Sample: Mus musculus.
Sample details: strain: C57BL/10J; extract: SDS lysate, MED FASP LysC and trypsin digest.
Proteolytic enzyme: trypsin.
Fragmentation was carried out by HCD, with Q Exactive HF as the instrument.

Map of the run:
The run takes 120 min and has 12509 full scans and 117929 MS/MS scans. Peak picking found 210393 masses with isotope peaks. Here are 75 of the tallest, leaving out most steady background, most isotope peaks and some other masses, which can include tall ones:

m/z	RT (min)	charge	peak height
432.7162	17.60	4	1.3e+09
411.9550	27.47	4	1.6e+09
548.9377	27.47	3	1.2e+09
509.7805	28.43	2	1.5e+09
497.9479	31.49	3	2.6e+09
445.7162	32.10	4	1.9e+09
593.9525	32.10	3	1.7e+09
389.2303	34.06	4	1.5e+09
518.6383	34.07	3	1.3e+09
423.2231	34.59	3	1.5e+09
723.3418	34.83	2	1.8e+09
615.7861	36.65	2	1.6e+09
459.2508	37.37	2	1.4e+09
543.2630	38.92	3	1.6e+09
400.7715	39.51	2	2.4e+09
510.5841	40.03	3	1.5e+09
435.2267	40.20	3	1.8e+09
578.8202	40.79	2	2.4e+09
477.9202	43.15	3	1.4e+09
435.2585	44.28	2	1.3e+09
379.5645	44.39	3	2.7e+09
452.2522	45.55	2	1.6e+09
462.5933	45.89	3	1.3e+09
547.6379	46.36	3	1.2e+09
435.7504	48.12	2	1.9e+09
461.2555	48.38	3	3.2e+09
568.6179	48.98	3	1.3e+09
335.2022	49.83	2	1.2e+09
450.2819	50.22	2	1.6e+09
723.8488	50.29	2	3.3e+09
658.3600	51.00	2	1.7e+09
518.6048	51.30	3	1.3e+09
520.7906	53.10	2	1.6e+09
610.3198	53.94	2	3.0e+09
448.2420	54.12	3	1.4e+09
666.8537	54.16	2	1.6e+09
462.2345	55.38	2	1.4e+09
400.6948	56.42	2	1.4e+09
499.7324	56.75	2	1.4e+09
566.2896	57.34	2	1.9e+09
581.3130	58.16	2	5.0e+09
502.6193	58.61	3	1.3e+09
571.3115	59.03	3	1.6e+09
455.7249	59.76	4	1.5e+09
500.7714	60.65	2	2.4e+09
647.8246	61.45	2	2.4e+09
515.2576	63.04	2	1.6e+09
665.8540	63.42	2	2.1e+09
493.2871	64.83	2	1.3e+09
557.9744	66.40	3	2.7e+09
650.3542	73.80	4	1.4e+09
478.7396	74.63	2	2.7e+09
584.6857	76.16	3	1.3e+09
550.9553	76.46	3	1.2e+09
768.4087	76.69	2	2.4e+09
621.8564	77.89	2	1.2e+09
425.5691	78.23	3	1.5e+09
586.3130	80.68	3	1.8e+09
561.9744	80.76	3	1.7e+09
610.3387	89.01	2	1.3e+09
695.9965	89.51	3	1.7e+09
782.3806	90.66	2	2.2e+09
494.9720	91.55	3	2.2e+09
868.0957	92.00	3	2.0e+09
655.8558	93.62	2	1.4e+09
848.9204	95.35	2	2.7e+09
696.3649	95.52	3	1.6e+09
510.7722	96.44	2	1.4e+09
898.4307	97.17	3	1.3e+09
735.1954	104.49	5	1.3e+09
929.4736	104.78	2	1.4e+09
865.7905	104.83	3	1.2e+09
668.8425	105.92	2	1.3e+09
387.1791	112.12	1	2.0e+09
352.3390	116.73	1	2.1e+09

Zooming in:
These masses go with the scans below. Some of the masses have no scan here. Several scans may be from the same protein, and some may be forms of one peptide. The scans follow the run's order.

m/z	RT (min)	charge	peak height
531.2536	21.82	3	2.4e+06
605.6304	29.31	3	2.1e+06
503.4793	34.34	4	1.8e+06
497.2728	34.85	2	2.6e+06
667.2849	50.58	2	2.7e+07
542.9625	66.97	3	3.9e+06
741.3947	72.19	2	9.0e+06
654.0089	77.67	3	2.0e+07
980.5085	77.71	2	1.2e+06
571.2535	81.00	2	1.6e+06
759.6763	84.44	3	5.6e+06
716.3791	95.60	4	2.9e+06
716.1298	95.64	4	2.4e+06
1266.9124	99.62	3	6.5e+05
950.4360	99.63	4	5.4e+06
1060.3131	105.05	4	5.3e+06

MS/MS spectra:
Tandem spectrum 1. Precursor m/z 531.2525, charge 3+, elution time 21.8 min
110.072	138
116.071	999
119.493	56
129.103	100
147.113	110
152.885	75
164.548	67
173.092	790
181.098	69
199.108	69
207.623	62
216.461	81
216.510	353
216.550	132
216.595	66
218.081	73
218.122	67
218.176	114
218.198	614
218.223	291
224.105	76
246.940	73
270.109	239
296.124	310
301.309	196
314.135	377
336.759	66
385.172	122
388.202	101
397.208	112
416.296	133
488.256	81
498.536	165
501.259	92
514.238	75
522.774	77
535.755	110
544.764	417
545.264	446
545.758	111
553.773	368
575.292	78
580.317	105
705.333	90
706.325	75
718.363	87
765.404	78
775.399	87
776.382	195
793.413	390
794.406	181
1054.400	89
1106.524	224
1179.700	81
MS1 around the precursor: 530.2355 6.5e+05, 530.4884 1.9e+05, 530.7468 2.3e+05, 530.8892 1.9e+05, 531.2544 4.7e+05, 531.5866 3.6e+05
Interpreted peaks: 110.072 imm(H), 116.071 y1, 173.092 y2, 181.098 int. PT-H2O, 199.108 int. PT, 270.109 y3-H2O, 296.124 int. PTD-H2O, 314.135 int. PTD, 385.172 int. APTD, 388.202 b7-H2O^2, 397.208 b7^2, 544.764 b10-H2O^2, 545.264 b10-NH3^2, 553.773 b10^2, 775.399 b7-H2O, 776.382 b7-NH3, 793.413 b7
Plausible peptides:
#1 QQRHTAAPTDPTDGP	0.90
From: Proteolipid protein 2 (Plp2, Q9R1Q7)

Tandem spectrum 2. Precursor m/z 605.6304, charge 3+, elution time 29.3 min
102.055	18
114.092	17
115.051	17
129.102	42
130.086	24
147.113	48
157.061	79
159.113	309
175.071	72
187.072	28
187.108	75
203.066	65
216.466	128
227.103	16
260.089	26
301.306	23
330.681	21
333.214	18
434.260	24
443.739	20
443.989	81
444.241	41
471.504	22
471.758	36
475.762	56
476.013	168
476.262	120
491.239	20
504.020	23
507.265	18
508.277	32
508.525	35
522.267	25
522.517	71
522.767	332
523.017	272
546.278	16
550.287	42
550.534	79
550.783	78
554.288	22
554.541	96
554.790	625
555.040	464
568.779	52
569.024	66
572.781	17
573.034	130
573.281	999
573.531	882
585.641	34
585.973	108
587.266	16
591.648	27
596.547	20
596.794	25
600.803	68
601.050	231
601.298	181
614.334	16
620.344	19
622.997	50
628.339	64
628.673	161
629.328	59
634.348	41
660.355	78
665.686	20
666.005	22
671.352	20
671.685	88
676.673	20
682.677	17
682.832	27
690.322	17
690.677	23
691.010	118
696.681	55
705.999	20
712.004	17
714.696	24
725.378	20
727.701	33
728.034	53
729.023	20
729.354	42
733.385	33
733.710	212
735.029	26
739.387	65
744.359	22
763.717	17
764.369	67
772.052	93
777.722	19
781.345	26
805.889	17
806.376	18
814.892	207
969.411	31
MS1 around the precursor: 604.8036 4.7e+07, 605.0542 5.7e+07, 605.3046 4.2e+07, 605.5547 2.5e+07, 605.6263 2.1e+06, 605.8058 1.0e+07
Interpreted peaks: 102.055 imm(E), 129.102 y1-H2O, 130.086 y1-NH3, 147.113 y1, 159.113 a2, 187.108 b2, 330.681 y6^2, 333.214 y3, 434.260 y4, 546.278 y5-NH3, 660.355 y6, 682.832 y13^2, 764.369 y14^2, 805.889 y15-H2O^2, 806.376 y15-NH3^2, 814.892 y15^2
Plausible peptides:
#1 SVTYTRGSDSTPETSVK	0.90
From: Zinc finger RNA binding protein 2 (Zfr2, E9Q5M4)

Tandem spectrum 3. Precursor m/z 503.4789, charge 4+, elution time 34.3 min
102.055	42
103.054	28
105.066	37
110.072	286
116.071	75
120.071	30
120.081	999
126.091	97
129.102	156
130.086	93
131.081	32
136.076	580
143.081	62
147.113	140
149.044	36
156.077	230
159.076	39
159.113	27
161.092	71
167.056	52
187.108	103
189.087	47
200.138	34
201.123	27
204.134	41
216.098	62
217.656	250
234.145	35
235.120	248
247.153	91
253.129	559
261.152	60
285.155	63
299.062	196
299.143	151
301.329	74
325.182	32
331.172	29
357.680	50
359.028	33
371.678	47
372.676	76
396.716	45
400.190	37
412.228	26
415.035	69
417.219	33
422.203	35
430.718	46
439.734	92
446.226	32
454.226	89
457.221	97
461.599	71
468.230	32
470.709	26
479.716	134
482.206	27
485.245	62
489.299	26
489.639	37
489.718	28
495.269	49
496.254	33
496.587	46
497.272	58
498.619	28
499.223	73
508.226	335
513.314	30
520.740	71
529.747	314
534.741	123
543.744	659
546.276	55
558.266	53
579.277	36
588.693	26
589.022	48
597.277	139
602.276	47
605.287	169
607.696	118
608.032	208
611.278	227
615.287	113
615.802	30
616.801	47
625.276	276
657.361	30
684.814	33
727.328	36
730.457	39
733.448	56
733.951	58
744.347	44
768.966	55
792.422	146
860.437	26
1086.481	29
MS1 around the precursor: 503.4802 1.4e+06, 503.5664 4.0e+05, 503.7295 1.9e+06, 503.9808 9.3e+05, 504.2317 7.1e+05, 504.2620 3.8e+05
Interpreted peaks: 110.072 imm(H), 120.081 imm(F), 131.081 int. GT-CO, 136.076 imm(Y), 156.077 y1, 159.076 int. GT, 216.098 int. GTG, 235.120 y2-H2O, 253.129 y2, 299.143 y6-H2O^2, 331.172 b3, 371.678 b6^2, 372.676 y7-H2O^2, 422.203 b7^2, 457.221 y4, 468.230 b4, 470.709 b8-H2O^2, 479.716 b8^2, 499.223 prec-NH3^4, 508.226 b9^2, 534.741 b10-H2O^2, 543.744 b10^2, 558.266 y5, 597.277 y6-H2O, 605.287 b5, 615.287 y6, 625.276 b11^2, 727.328 b13^2, 744.347 y7-H2O, 1086.481 b10
Plausible peptides:
#1 SSRHHHTDGAYFGTGFPH	0.99
From: Casein kinase II subunit beta (Csnk2b, P67871)

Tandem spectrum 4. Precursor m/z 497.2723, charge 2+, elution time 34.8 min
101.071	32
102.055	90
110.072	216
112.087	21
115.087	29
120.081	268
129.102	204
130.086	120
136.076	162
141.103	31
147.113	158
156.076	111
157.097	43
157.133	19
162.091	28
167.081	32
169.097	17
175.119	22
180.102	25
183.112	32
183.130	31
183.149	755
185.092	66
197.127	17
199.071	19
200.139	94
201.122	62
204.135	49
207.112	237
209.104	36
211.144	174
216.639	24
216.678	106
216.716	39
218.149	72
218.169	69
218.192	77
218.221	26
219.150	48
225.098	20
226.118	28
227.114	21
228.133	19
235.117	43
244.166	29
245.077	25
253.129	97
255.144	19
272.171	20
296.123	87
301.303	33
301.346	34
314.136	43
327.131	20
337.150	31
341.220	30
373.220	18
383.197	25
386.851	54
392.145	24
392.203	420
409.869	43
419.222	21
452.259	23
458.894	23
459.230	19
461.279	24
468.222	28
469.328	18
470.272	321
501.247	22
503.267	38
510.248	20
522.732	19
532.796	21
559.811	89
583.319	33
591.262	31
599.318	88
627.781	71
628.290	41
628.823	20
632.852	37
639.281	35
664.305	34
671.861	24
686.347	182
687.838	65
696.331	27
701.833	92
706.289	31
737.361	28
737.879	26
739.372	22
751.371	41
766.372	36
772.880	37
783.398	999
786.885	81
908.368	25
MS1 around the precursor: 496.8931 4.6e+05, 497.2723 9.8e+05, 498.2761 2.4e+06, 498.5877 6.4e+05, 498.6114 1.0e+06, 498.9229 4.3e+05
Interpreted peaks: 102.055 imm(E), 112.087 imm(R-NH3), 157.097 int. PS-CO, 167.081 int. PS-H2O, 175.119 y1, 183.149 a2, 185.092 int. PS, 211.144 b2, 255.144 y2-NH3, 272.171 y2, 296.123 int. PSE-H2O, 314.136 int. PSE, 373.220 y3, 383.197 y7-H2O^2, 392.203 y7^2, 452.259 y4-H2O, 470.272 y4, 599.318 y5, 686.347 y6, 766.372 y7-NH3, 783.398 y7
Plausible peptides:
#1 PIPSEPTPR	0.99
From: Zinc finger RNA binding protein 2 (Zfr2, E9Q5M4)

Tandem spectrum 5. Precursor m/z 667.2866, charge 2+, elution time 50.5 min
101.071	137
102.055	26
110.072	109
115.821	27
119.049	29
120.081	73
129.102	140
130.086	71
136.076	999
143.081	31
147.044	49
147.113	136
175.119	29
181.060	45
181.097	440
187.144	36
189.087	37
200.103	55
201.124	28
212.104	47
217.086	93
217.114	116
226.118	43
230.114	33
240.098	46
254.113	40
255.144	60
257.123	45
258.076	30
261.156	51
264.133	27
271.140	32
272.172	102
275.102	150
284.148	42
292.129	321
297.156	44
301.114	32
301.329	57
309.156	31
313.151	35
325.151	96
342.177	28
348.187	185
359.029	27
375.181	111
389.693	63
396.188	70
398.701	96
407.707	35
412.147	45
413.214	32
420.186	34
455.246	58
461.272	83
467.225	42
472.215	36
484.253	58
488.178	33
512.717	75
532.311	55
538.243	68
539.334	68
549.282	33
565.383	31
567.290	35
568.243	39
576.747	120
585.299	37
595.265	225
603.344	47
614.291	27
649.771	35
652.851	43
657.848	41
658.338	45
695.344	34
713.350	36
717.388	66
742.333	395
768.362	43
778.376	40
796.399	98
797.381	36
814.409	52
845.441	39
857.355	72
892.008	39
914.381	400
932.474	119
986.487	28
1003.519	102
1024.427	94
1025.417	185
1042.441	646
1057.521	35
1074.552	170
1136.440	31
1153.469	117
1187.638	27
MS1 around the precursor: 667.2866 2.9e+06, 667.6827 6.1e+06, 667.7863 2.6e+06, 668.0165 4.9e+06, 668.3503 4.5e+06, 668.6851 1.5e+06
Interpreted peaks: 101.071 imm(Q), 120.081 imm(F), 136.076 imm(Y), 175.119 y1, 255.144 y2-NH3, 257.123 int. QQ, 264.133 a2, 272.172 y2, 275.102 b2-NH3, 292.129 b2, 301.114 int. QGD, 375.181 y3, 420.186 b3, 512.717 y9-H2O^2, 538.243 y4, 576.747 y10-H2O^2, 595.265 y5, 742.333 y6, 857.355 y7, 914.381 y8, 1024.427 y9-H2O, 1025.417 y9-NH3, 1042.441 y9, 1153.469 y10-NH3
Plausible peptides:
#1 YQQGDFGYCPR	0.99
From: Casein kinase II subunit beta (Csnk2b, P67871)
Apparently also in the isolation window: QAAAAATQTIAASQNAAISNK/3 at m/z 667.68, with 147.113 y1, 200.103 b2, 261.156 y2, 271.140 b3, 342.177 b4, 348.187 y3, 413.214 b5, 461.272 y4, 484.253 b6, 532.311 y5, 585.299 b7, 603.344 y6, 717.388 y7, 814.409 b9, 845.441 y8, 932.474 y9, 1003.519 y10, 1074.552 y11, 1187.638 y12

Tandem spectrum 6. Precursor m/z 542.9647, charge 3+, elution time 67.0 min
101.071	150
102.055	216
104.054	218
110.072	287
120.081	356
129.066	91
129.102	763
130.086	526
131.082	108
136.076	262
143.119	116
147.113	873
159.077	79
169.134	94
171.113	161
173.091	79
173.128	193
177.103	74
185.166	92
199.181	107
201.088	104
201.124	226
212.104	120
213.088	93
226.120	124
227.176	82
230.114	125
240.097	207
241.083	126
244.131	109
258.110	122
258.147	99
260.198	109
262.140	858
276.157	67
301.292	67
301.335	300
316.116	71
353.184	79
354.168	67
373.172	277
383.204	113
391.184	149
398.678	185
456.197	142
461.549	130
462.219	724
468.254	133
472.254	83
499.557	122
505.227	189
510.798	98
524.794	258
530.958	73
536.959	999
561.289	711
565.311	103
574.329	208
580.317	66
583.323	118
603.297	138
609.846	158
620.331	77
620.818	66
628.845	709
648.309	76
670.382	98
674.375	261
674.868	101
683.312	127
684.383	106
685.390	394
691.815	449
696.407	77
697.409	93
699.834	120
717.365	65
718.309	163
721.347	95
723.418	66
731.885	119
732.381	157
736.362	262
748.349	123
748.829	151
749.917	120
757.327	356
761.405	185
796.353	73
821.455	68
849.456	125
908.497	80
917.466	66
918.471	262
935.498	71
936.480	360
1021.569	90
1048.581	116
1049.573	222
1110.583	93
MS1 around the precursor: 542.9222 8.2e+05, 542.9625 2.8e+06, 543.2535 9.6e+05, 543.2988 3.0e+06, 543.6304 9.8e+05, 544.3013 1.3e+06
Interpreted peaks: 101.071 a1, 102.055 imm(E), 129.102 y1-H2O, 130.086 y1-NH3, 143.119 int. VA-CO, 147.113 y1, 171.113 int. VA, 173.091 int. AE-CO, 173.128 int. LS-CO, 201.088 int. AE, 201.124 int. LS, 230.114 a2, 240.097 b2-H2O, 241.083 b2-NH3, 244.131 y2-H2O, 258.110 b2, 262.140 y2, 316.116 int. AED, 353.184 b3-H2O, 354.168 b3-NH3, 373.172 y3-H2O, 383.204 int. PRE, 391.184 y3, 462.219 y4, 468.254 b4, 524.794 b9-H2O^2, 536.959 prec-H2O^3, 561.289 y5, 574.329 b10-H2O^2, 580.317 y10^2, 583.323 b10^2, 609.846 b11-H2O^2, 620.331 y11-NH3^2, 628.845 y11^2, 674.375 y6, 674.868 b12-NH3^2, 685.390 y12^2, 696.407 int. PRELSI, 731.885 b13-H2O^2, 732.381 b13-NH3^2, 736.362 b6-NH3, 749.917 y13^2, 761.405 y7, 849.456 b7-NH3, 935.498 b8-H2O, 936.480 b8-NH3, 1048.581 b9-H2O, 1049.573 b9-NH3
Plausible peptides:
#1 QELPRELSIVAEDK	0.90
From: Zinc finger RNA binding protein 2 (Zfr2, E9Q5M4)

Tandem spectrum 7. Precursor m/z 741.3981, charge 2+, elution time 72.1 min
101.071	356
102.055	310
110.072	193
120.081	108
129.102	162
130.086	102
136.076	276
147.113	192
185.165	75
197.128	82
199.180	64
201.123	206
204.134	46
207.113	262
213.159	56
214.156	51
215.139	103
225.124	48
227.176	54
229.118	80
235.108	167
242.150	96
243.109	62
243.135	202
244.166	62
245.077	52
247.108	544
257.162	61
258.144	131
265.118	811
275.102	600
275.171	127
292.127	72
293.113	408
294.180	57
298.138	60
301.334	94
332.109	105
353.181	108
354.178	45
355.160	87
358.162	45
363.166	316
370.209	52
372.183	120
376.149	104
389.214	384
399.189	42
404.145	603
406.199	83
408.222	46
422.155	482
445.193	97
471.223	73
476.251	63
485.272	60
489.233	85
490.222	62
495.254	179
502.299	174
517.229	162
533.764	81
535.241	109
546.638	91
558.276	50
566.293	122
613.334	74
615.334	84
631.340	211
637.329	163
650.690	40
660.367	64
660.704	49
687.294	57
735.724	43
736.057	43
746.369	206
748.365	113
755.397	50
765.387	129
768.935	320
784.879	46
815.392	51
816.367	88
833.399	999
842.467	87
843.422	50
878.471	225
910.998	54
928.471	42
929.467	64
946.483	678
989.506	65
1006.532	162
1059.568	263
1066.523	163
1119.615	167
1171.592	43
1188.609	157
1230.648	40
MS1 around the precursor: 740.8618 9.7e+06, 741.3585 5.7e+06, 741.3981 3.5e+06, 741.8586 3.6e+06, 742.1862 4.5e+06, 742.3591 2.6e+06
Interpreted peaks: 101.071 imm(Q), 120.081 imm(F), 129.102 y1-H2O, 130.086 y1-NH3, 136.076 imm(Y), 147.113 y1, 207.113 a2, 235.108 b2, 294.180 y2, 363.166 b3, 370.209 int. QLQ, 408.222 y3, 476.251 b4, 495.254 y4, 566.293 y5, 615.334 y11-H2O^2, 637.329 y6, 748.365 y7-NH3, 765.387 y7, 878.471 y8, 989.506 y9-NH3, 1006.532 y9, 1119.615 y10, 1188.609 b11, 1230.648 y11-NH3
Plausible peptides:
#1 AYQLQLQAASNFK	0.90
From: Casein kinase II subunit beta (Csnk2b, P67871)

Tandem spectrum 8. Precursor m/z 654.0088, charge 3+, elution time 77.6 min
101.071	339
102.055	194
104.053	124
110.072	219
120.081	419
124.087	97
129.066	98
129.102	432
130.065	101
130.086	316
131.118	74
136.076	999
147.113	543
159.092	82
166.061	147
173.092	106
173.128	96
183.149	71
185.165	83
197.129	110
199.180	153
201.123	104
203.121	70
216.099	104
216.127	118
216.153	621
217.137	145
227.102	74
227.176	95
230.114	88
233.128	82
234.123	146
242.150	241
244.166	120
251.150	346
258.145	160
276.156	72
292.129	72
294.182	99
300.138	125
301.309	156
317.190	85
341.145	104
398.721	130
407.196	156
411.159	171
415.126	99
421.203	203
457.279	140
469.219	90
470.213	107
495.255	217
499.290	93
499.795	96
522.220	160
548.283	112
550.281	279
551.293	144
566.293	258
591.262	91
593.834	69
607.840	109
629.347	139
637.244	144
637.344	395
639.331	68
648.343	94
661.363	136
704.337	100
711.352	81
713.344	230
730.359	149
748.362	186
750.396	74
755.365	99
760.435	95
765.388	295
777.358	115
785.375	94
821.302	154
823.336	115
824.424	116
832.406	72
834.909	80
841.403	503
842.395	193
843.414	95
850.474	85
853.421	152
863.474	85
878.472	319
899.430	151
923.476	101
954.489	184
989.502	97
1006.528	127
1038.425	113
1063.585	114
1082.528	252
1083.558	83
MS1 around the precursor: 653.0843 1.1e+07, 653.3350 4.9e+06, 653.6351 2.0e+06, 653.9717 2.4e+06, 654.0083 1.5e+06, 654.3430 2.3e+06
Compared with scan 7, the neutral mass is about 478.22 Da heavier. Recurring here: that scan's y1, y2, y4, y5, y7, y8 and y9. Shifted by that mass: that scan's b2 to 713.344 (b6 here), b3 to 841.403 (b7 here), b4 to 954.489 (b8 here).
Interpreted peaks: 101.071 imm(Q), 104.053 imm(M), 110.072 imm(H), 120.081 imm(F), 129.102 y1-H2O, 130.086 y1-NH3, 136.076 imm(Y), 147.113 y1, 230.114 int. AAS, 251.150 b2, 294.182 y2, 300.138 int. PMA, 421.203 b7^2, 495.255 y4, 548.283 y5-H2O, 550.281 b5, 566.293 y5, 591.262 int. PMAYQ, 713.344 b6, 748.362 y7-NH3, 765.388 y7, 841.403 b7, 878.472 y8, 954.489 b8, 989.502 y9-NH3, 1006.528 y9
Plausible peptides:
#1 IHPMAYQLQLQAASNFK	0.99
From: Casein kinase II subunit beta (Csnk2b, P67871)

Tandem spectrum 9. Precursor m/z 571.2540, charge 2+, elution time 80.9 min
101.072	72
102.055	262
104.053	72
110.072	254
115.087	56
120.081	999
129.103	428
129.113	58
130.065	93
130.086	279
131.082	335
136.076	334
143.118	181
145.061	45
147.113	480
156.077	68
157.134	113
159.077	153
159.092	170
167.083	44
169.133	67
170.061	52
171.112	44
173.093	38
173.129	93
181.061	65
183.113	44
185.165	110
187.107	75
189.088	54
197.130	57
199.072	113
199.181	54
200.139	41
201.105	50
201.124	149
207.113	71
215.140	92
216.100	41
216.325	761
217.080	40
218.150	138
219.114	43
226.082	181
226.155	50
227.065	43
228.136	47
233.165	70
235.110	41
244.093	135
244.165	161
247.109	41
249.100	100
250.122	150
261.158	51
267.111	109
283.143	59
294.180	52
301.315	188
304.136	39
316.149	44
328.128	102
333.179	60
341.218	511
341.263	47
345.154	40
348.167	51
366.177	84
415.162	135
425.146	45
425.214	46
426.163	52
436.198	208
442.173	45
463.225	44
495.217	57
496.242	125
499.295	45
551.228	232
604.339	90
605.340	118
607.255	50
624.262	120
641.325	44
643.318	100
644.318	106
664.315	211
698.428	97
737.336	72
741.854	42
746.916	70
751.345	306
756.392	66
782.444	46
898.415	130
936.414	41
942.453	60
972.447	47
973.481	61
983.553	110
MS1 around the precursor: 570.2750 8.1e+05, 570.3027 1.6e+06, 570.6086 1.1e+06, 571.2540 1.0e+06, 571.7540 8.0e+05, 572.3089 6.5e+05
Interpreted peaks: 102.055 a1, 120.081 imm(F), 129.103 y1-H2O, 130.086 y1-NH3, 147.113 y1, 159.092 imm(W), 216.100 a2, 226.082 b2-H2O, 227.065 b2-NH3, 244.093 b2, 250.122 y2, 267.111 y4-H2O^2, 316.149 int. SLD, 436.198 y3, 551.228 y4, 664.315 y5, 751.345 y6, 898.415 y7
Plausible peptides:
#1 ENFSLDWCK	0.99
From: Thymidylate kinase (Dtymk, P97930)
Apparently also in the isolation window: EHVEEISELFYDAK/3 at m/z 570.27, with 218.150 y2, 333.179 y3, 366.177 b3, 495.217 b4, 496.242 y4, 624.262 b5, 756.392 y6

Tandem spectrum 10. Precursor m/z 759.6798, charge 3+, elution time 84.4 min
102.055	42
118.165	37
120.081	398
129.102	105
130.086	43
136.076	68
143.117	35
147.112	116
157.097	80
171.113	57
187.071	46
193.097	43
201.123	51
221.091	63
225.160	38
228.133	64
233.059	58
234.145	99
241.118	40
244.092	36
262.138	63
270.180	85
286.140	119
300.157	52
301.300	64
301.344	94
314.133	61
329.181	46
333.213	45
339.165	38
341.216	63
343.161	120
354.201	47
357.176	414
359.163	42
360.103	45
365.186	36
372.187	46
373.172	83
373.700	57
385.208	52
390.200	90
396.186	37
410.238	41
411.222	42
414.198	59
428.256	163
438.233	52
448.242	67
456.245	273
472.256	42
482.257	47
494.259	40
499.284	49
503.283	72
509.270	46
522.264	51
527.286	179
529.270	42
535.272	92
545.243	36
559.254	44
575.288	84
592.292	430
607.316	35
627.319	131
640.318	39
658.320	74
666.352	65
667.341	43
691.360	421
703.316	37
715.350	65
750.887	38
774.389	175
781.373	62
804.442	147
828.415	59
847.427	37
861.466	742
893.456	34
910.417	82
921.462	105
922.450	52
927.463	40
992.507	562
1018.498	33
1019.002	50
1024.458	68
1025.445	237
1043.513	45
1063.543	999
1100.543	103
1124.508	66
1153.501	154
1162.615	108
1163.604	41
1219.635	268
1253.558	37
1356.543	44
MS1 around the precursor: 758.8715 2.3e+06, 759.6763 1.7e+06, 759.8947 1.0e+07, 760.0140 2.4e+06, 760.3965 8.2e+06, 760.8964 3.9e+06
Interpreted peaks: 102.055 imm(E), 120.081 imm(F), 129.102 y1-H2O, 130.086 y1-NH3, 136.076 imm(Y), 143.117 a2, 147.112 y1, 171.113 b2, 262.138 y2, 357.176 int. IQD, 360.103 int. DED, 372.187 y3-H2O, 373.172 y3-NH3, 390.200 y3, 503.283 y4, 627.319 b6, 666.352 y5, 774.389 b7, 781.373 y6, 910.417 y7, 921.462 b8, 1024.458 b9, 1025.445 y8, 1124.508 y9, 1153.501 b10, 1253.558 y10, 1356.543 y11
Plausible peptides:
#1 GLRGNEFFCEVDEDYIQDK	0.90
From: Casein kinase II subunit beta (Csnk2b, P67871)

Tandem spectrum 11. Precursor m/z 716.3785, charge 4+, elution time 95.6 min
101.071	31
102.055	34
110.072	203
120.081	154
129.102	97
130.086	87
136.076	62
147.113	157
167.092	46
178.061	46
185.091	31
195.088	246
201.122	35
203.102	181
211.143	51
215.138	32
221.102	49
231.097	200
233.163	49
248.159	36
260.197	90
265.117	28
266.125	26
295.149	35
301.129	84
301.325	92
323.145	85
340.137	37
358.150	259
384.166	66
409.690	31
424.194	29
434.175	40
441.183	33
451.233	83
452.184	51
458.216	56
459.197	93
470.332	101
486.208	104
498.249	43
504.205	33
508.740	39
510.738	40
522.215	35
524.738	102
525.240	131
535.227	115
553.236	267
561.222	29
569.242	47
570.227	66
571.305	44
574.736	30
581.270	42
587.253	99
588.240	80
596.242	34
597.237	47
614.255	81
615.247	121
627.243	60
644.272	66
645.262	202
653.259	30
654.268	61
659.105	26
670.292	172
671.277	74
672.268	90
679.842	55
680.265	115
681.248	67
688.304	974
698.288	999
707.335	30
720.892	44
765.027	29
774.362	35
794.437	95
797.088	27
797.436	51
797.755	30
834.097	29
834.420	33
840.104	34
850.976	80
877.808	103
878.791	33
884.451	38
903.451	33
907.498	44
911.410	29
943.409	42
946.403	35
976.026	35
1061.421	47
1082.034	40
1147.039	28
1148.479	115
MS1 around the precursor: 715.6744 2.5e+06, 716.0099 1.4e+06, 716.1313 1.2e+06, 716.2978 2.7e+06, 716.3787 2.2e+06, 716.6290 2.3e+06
Interpreted peaks: 101.071 imm(Q), 102.055 imm(E), 110.072 imm(H), 120.081 imm(F), 129.102 y1-H2O, 130.086 y1-NH3, 147.113 y1, 203.102 a2, 231.097 b2, 260.197 y2, 470.332 y4, 524.738 b9^2, 525.240 b9^2+i, 581.270 b10^2, 588.240 b5, 720.892 y12^2, 765.027 b19^3, 794.437 y13^2, 797.088 y20^3, 840.104 y21^3, 850.976 y14^2, 877.808 y22^3, 911.410 b8, 1147.039 b19^2
Plausible peptides:
#1 TELEDHSVHLLFSANRWEQVPLIK via the M+1 peak	0.99
From: Thymidylate kinase (Dtymk, P97930)

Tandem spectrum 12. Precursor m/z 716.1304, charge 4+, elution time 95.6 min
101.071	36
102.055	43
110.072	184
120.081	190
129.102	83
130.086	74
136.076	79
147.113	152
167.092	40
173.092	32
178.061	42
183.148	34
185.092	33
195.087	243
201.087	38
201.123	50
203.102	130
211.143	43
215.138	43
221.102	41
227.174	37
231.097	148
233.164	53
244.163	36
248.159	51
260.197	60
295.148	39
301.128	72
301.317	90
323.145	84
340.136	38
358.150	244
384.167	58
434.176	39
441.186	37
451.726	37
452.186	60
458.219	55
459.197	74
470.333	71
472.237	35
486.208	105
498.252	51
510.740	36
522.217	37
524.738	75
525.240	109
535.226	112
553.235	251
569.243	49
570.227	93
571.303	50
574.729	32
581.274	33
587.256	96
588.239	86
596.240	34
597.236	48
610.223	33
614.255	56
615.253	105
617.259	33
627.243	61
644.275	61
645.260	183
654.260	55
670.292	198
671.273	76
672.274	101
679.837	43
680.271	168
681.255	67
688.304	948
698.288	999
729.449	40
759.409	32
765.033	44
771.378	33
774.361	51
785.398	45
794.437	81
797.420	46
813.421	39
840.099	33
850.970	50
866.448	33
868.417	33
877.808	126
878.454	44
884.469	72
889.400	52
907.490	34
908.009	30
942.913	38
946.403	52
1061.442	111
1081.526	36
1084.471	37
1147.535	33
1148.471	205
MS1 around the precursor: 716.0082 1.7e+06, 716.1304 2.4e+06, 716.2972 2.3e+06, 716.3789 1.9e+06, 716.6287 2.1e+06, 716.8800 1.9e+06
Interpreted peaks: 101.071 imm(Q), 102.055 imm(E), 110.072 imm(H), 120.081 imm(F), 129.102 y1-H2O, 130.086 y1-NH3, 147.113 y1, 203.102 a2, 231.097 b2, 260.197 y2, 470.333 y4, 524.738 b9^2, 581.274 b10^2, 765.033 b19^3, 794.437 y13^2, 840.099 y21^3, 850.970 y14^2, 877.808 y22^3
Plausible peptides:
#1 TELEDHSVHLLFSANRWEQVPLIK	0.90
From: Thymidylate kinase (Dtymk, P97930)

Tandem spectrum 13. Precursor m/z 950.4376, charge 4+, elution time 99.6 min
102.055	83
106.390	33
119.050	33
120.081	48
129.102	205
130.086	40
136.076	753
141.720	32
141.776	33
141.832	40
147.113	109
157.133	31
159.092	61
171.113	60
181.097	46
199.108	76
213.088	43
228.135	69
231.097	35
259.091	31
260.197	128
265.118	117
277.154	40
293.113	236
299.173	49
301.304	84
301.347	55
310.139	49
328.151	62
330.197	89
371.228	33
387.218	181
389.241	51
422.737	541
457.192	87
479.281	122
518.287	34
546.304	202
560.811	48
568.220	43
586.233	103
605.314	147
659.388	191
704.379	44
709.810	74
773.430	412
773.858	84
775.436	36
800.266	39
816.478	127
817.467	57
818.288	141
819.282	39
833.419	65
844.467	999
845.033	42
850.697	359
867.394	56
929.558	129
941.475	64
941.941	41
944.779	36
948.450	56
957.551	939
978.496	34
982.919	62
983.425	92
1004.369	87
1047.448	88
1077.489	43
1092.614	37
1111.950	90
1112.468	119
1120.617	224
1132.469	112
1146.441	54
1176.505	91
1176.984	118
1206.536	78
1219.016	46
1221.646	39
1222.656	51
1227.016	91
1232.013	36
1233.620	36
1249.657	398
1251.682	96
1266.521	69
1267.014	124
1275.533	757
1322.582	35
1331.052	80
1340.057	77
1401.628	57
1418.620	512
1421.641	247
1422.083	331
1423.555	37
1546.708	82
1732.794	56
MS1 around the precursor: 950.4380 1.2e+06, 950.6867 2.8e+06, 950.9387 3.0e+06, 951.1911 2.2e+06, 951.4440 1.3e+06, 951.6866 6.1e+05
Interpreted peaks: 102.055 imm(E), 120.081 imm(F), 129.102 y1-H2O, 130.086 y1-NH3, 136.076 imm(Y), 147.113 y1, 159.092 imm(W), 171.113 int. PT-CO, 181.097 int. PT-H2O, 199.108 int. PT, 213.088 int. PD, 228.135 int. IN, 231.097 int. TE, 259.091 int. EE, 260.197 y2, 265.118 int. YE-CO, 277.154 int. IY, 293.113 int. YE, 299.173 int. INA, 310.139 int. EPT-H2O, 328.151 int. EPT, 330.197 b5^2, 371.228 y3-H2O, 387.218 b6^2, 389.241 y3, 422.737 b7^2, 457.192 int. EPTE, 479.281 b8^2, 518.287 y4, 546.304 b4, 560.811 b9^2, 586.233 int. PTEEE, 605.314 y5, 659.388 b5, 704.379 y6, 709.810 y12^2, 773.430 b6, 773.858 y13^2, 833.419 y7, 844.467 b7, 850.697 y21^3, 929.558 a8, 948.450 y8, 957.551 b8, 982.919 y16^2, 983.425 y16^2+i, 1047.448 y17^2, 1077.489 y9, 1092.614 a9, 1120.617 b9, 1176.505 y19^2, 1206.536 y10, 1227.016 y20^2, 1249.657 b10, 1266.521 y21-H2O^2, 1267.014 y21-NH3^2, 1275.533 y21^2, 1331.052 y22-H2O^2, 1340.057 y22^2, 1418.620 y12, 1546.708 y13, 1732.794 y14
Plausible peptides:
#1 RFEIINAIYEPTEEECEWKPDEEDEVSEELK	0.99
From: Nucleosome assembly protein 1-like 1 (Nap1l1, P28656)

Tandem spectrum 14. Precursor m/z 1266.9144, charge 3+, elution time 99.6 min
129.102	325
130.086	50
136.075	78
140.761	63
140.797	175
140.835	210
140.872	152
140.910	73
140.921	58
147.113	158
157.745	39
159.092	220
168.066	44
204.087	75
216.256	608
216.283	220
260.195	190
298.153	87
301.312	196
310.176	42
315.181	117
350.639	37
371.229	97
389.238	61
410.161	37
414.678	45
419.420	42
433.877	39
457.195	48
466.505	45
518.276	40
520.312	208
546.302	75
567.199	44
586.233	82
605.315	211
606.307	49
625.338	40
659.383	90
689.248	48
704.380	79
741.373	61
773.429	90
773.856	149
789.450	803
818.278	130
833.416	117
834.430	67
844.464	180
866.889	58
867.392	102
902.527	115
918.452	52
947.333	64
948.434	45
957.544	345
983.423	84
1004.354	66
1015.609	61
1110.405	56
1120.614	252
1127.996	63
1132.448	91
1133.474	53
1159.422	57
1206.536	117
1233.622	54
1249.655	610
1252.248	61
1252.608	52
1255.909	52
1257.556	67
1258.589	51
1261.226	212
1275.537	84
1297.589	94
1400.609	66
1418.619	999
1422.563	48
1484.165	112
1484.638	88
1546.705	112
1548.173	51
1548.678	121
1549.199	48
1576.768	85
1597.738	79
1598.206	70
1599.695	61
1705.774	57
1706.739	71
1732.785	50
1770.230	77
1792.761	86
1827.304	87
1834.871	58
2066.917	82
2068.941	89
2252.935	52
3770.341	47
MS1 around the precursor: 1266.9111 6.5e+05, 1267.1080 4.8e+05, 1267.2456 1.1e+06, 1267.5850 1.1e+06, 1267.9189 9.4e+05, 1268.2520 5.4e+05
Same neutral mass as scan 13, in a different charge state and at about the same time. Recurring here: scan 13's y7, y8, y10, y12, y13, y13^2, y14 and y21^2.
Interpreted peaks: 129.102 y1-H2O, 130.086 y1-NH3, 136.075 imm(Y), 147.113 y1, 159.092 imm(W), 260.195 y2, 315.181 int. WK, 371.229 y3-H2O, 389.238 y3, 518.276 y4, 546.302 b4, 586.233 int. PTEEE, 605.315 y5, 625.338 b10^2, 659.383 b5, 704.380 y6, 773.429 b6, 773.856 y13^2, 833.416 y7, 844.464 b7, 866.889 y14^2, 867.392 y14^2+i, 948.434 y8, 957.544 b8, 1120.614 b9, 1206.536 y10, 1249.655 b10, 1261.226 prec-NH3^3, 1275.537 y21^2, 1400.609 y12-H2O, 1418.619 y12, 1546.705 y13, 1548.173 b25^2, 1548.678 b25^2+i, 1705.774 b28^2, 1732.785 y14, 1834.871 b15, 2066.917 b17
Plausible peptides:
#1 RFEIINAIYEPTEEECEWKPDEEDEVSEELK	0.99
From: Nucleosome assembly protein 1-like 1 (Nap1l1, P28656)
Apparently also in the isolation window: MENQSENNDIDEVIIPTAPLYK/2 at m/z 1267.11, with 310.176 y2, 520.312 y4, 789.450 y7, 902.527 y8, 1015.609 y9

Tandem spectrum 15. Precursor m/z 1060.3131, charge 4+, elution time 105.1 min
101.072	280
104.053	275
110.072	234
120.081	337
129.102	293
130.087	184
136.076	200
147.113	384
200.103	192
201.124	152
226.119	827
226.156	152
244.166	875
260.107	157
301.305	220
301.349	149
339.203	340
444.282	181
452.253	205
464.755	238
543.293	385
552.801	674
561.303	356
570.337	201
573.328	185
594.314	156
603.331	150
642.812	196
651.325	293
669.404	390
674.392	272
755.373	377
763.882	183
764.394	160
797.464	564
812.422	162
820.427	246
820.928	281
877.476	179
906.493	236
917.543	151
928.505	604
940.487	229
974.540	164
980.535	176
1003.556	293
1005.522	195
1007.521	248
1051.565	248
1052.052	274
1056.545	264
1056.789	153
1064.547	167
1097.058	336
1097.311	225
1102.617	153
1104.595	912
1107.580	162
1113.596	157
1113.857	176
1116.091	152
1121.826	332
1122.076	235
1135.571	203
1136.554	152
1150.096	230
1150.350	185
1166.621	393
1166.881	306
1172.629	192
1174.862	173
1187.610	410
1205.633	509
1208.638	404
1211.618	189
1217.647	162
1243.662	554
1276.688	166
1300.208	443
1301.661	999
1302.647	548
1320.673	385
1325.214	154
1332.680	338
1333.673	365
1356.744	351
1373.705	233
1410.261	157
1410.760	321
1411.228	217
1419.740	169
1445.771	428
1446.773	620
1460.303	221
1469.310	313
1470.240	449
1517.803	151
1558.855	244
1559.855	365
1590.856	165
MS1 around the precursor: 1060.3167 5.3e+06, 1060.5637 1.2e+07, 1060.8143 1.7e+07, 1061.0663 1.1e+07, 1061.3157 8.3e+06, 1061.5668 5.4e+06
Interpreted peaks: 101.072 imm(Q), 104.053 imm(M), 129.102 y1-H2O, 130.087 y1-NH3, 136.076 imm(Y), 147.113 y1, 201.124 int. TV, 226.119 int. PQ, 226.156 y2-H2O, 244.166 y2, 260.107 int. QM, 339.203 int. PQI, 444.282 y4, 464.755 b8^2, 552.801 y10^2, 570.337 b5, 573.328 y5, 594.314 b10^2, 603.331 y11^2, 642.812 b11-NH3^2, 651.325 b11^2, 669.404 b6, 755.373 b13-NH3^2, 763.882 b13^2, 797.464 b7, 820.427 b14^2, 820.928 b14^2+i, 906.493 y8, 928.505 b8, 1052.052 y19^2, 1104.595 y10, 1107.580 y20-NH3^2, 1116.091 y20^2, 1172.629 y21^2, 1187.610 b10, 1205.633 y11, 1243.662 y23^2, 1300.208 y24^2, 1301.661 b11, 1302.647 y12-H2O, 1320.673 y12, 1325.214 b23^2, 1356.744 y25^2, 1410.261 b25^2, 1410.760 b25^2+i, 1419.740 y13, 1460.303 y27-H2O^2, 1469.310 y27^2, 1517.803 y28-NH3^2
Plausible peptides:
#1 ARQLTVQMMQNPQILAALQERLDGLVDTPTGYIESLPK	0.98
From: Nucleosome assembly protein 1-like 1 (Nap1l1, P28656)

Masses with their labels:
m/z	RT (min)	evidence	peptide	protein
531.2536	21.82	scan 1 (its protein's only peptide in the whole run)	QQRHTAAPTDPTDGP	Plp2 (rests on one peptide)
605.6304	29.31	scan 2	SVTYTRGSDSTPETSVK	Zfr2
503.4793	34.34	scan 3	SSRHHHTDGAYFGTGFPH	Csnk2b
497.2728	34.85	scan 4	PIPSEPTPR	Zfr2
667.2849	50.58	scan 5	YQQGDFGYCPR	Csnk2b
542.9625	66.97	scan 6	QELPRELSIVAEDK	Zfr2
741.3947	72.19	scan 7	AYQLQLQAASNFK	Csnk2b
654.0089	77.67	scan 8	IHPMAYQLQLQAASNFK	Csnk2b
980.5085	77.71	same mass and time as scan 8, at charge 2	IHPMAYQLQLQAASNFK	Csnk2b
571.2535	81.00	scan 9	ENFSLDWCK	Dtymk
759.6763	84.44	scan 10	GLRGNEFFCEVDEDYIQDK	Csnk2b
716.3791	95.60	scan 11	TELEDHSVHLLFSANRWEQVPLIK via the M+1 peak	Dtymk
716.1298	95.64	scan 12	TELEDHSVHLLFSANRWEQVPLIK	Dtymk
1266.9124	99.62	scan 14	RFEIINAIYEPTEEECEWKPDEEDEVSEELK	Nap1l1
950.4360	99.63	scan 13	RFEIINAIYEPTEEECEWKPDEEDEVSEELK	Nap1l1
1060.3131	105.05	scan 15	ARQLTVQMMQNPQILAALQERLDGLVDTPTGYIESLPK	Nap1l1

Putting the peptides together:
- Scans 2, 4 and 6: 3 peptides of Zinc finger RNA binding protein 2 (Zfr2, E9Q5M4). These scans cover residues 289-314 and 627-640 of its 874 residues.
- Scans 3, 5, 7, 8 and 10: 5 peptides of Casein kinase II subunit beta (Csnk2b, P67871). These scans cover residues 15-33, 101-111, 148-165 and 192-208 of its 215 residues.
- Scans 9, 11 and 12: 2 peptides of Thymidylate kinase (Dtymk, P97930). These scans cover residues 61-84 and 110-118 of its 212 residues.
- Scans 13, 14 and 15: 2 peptides of Nucleosome assembly protein 1-like 1 (Nap1l1, P28656). These scans cover residues 35-72 and 117-147 of its 391 residues.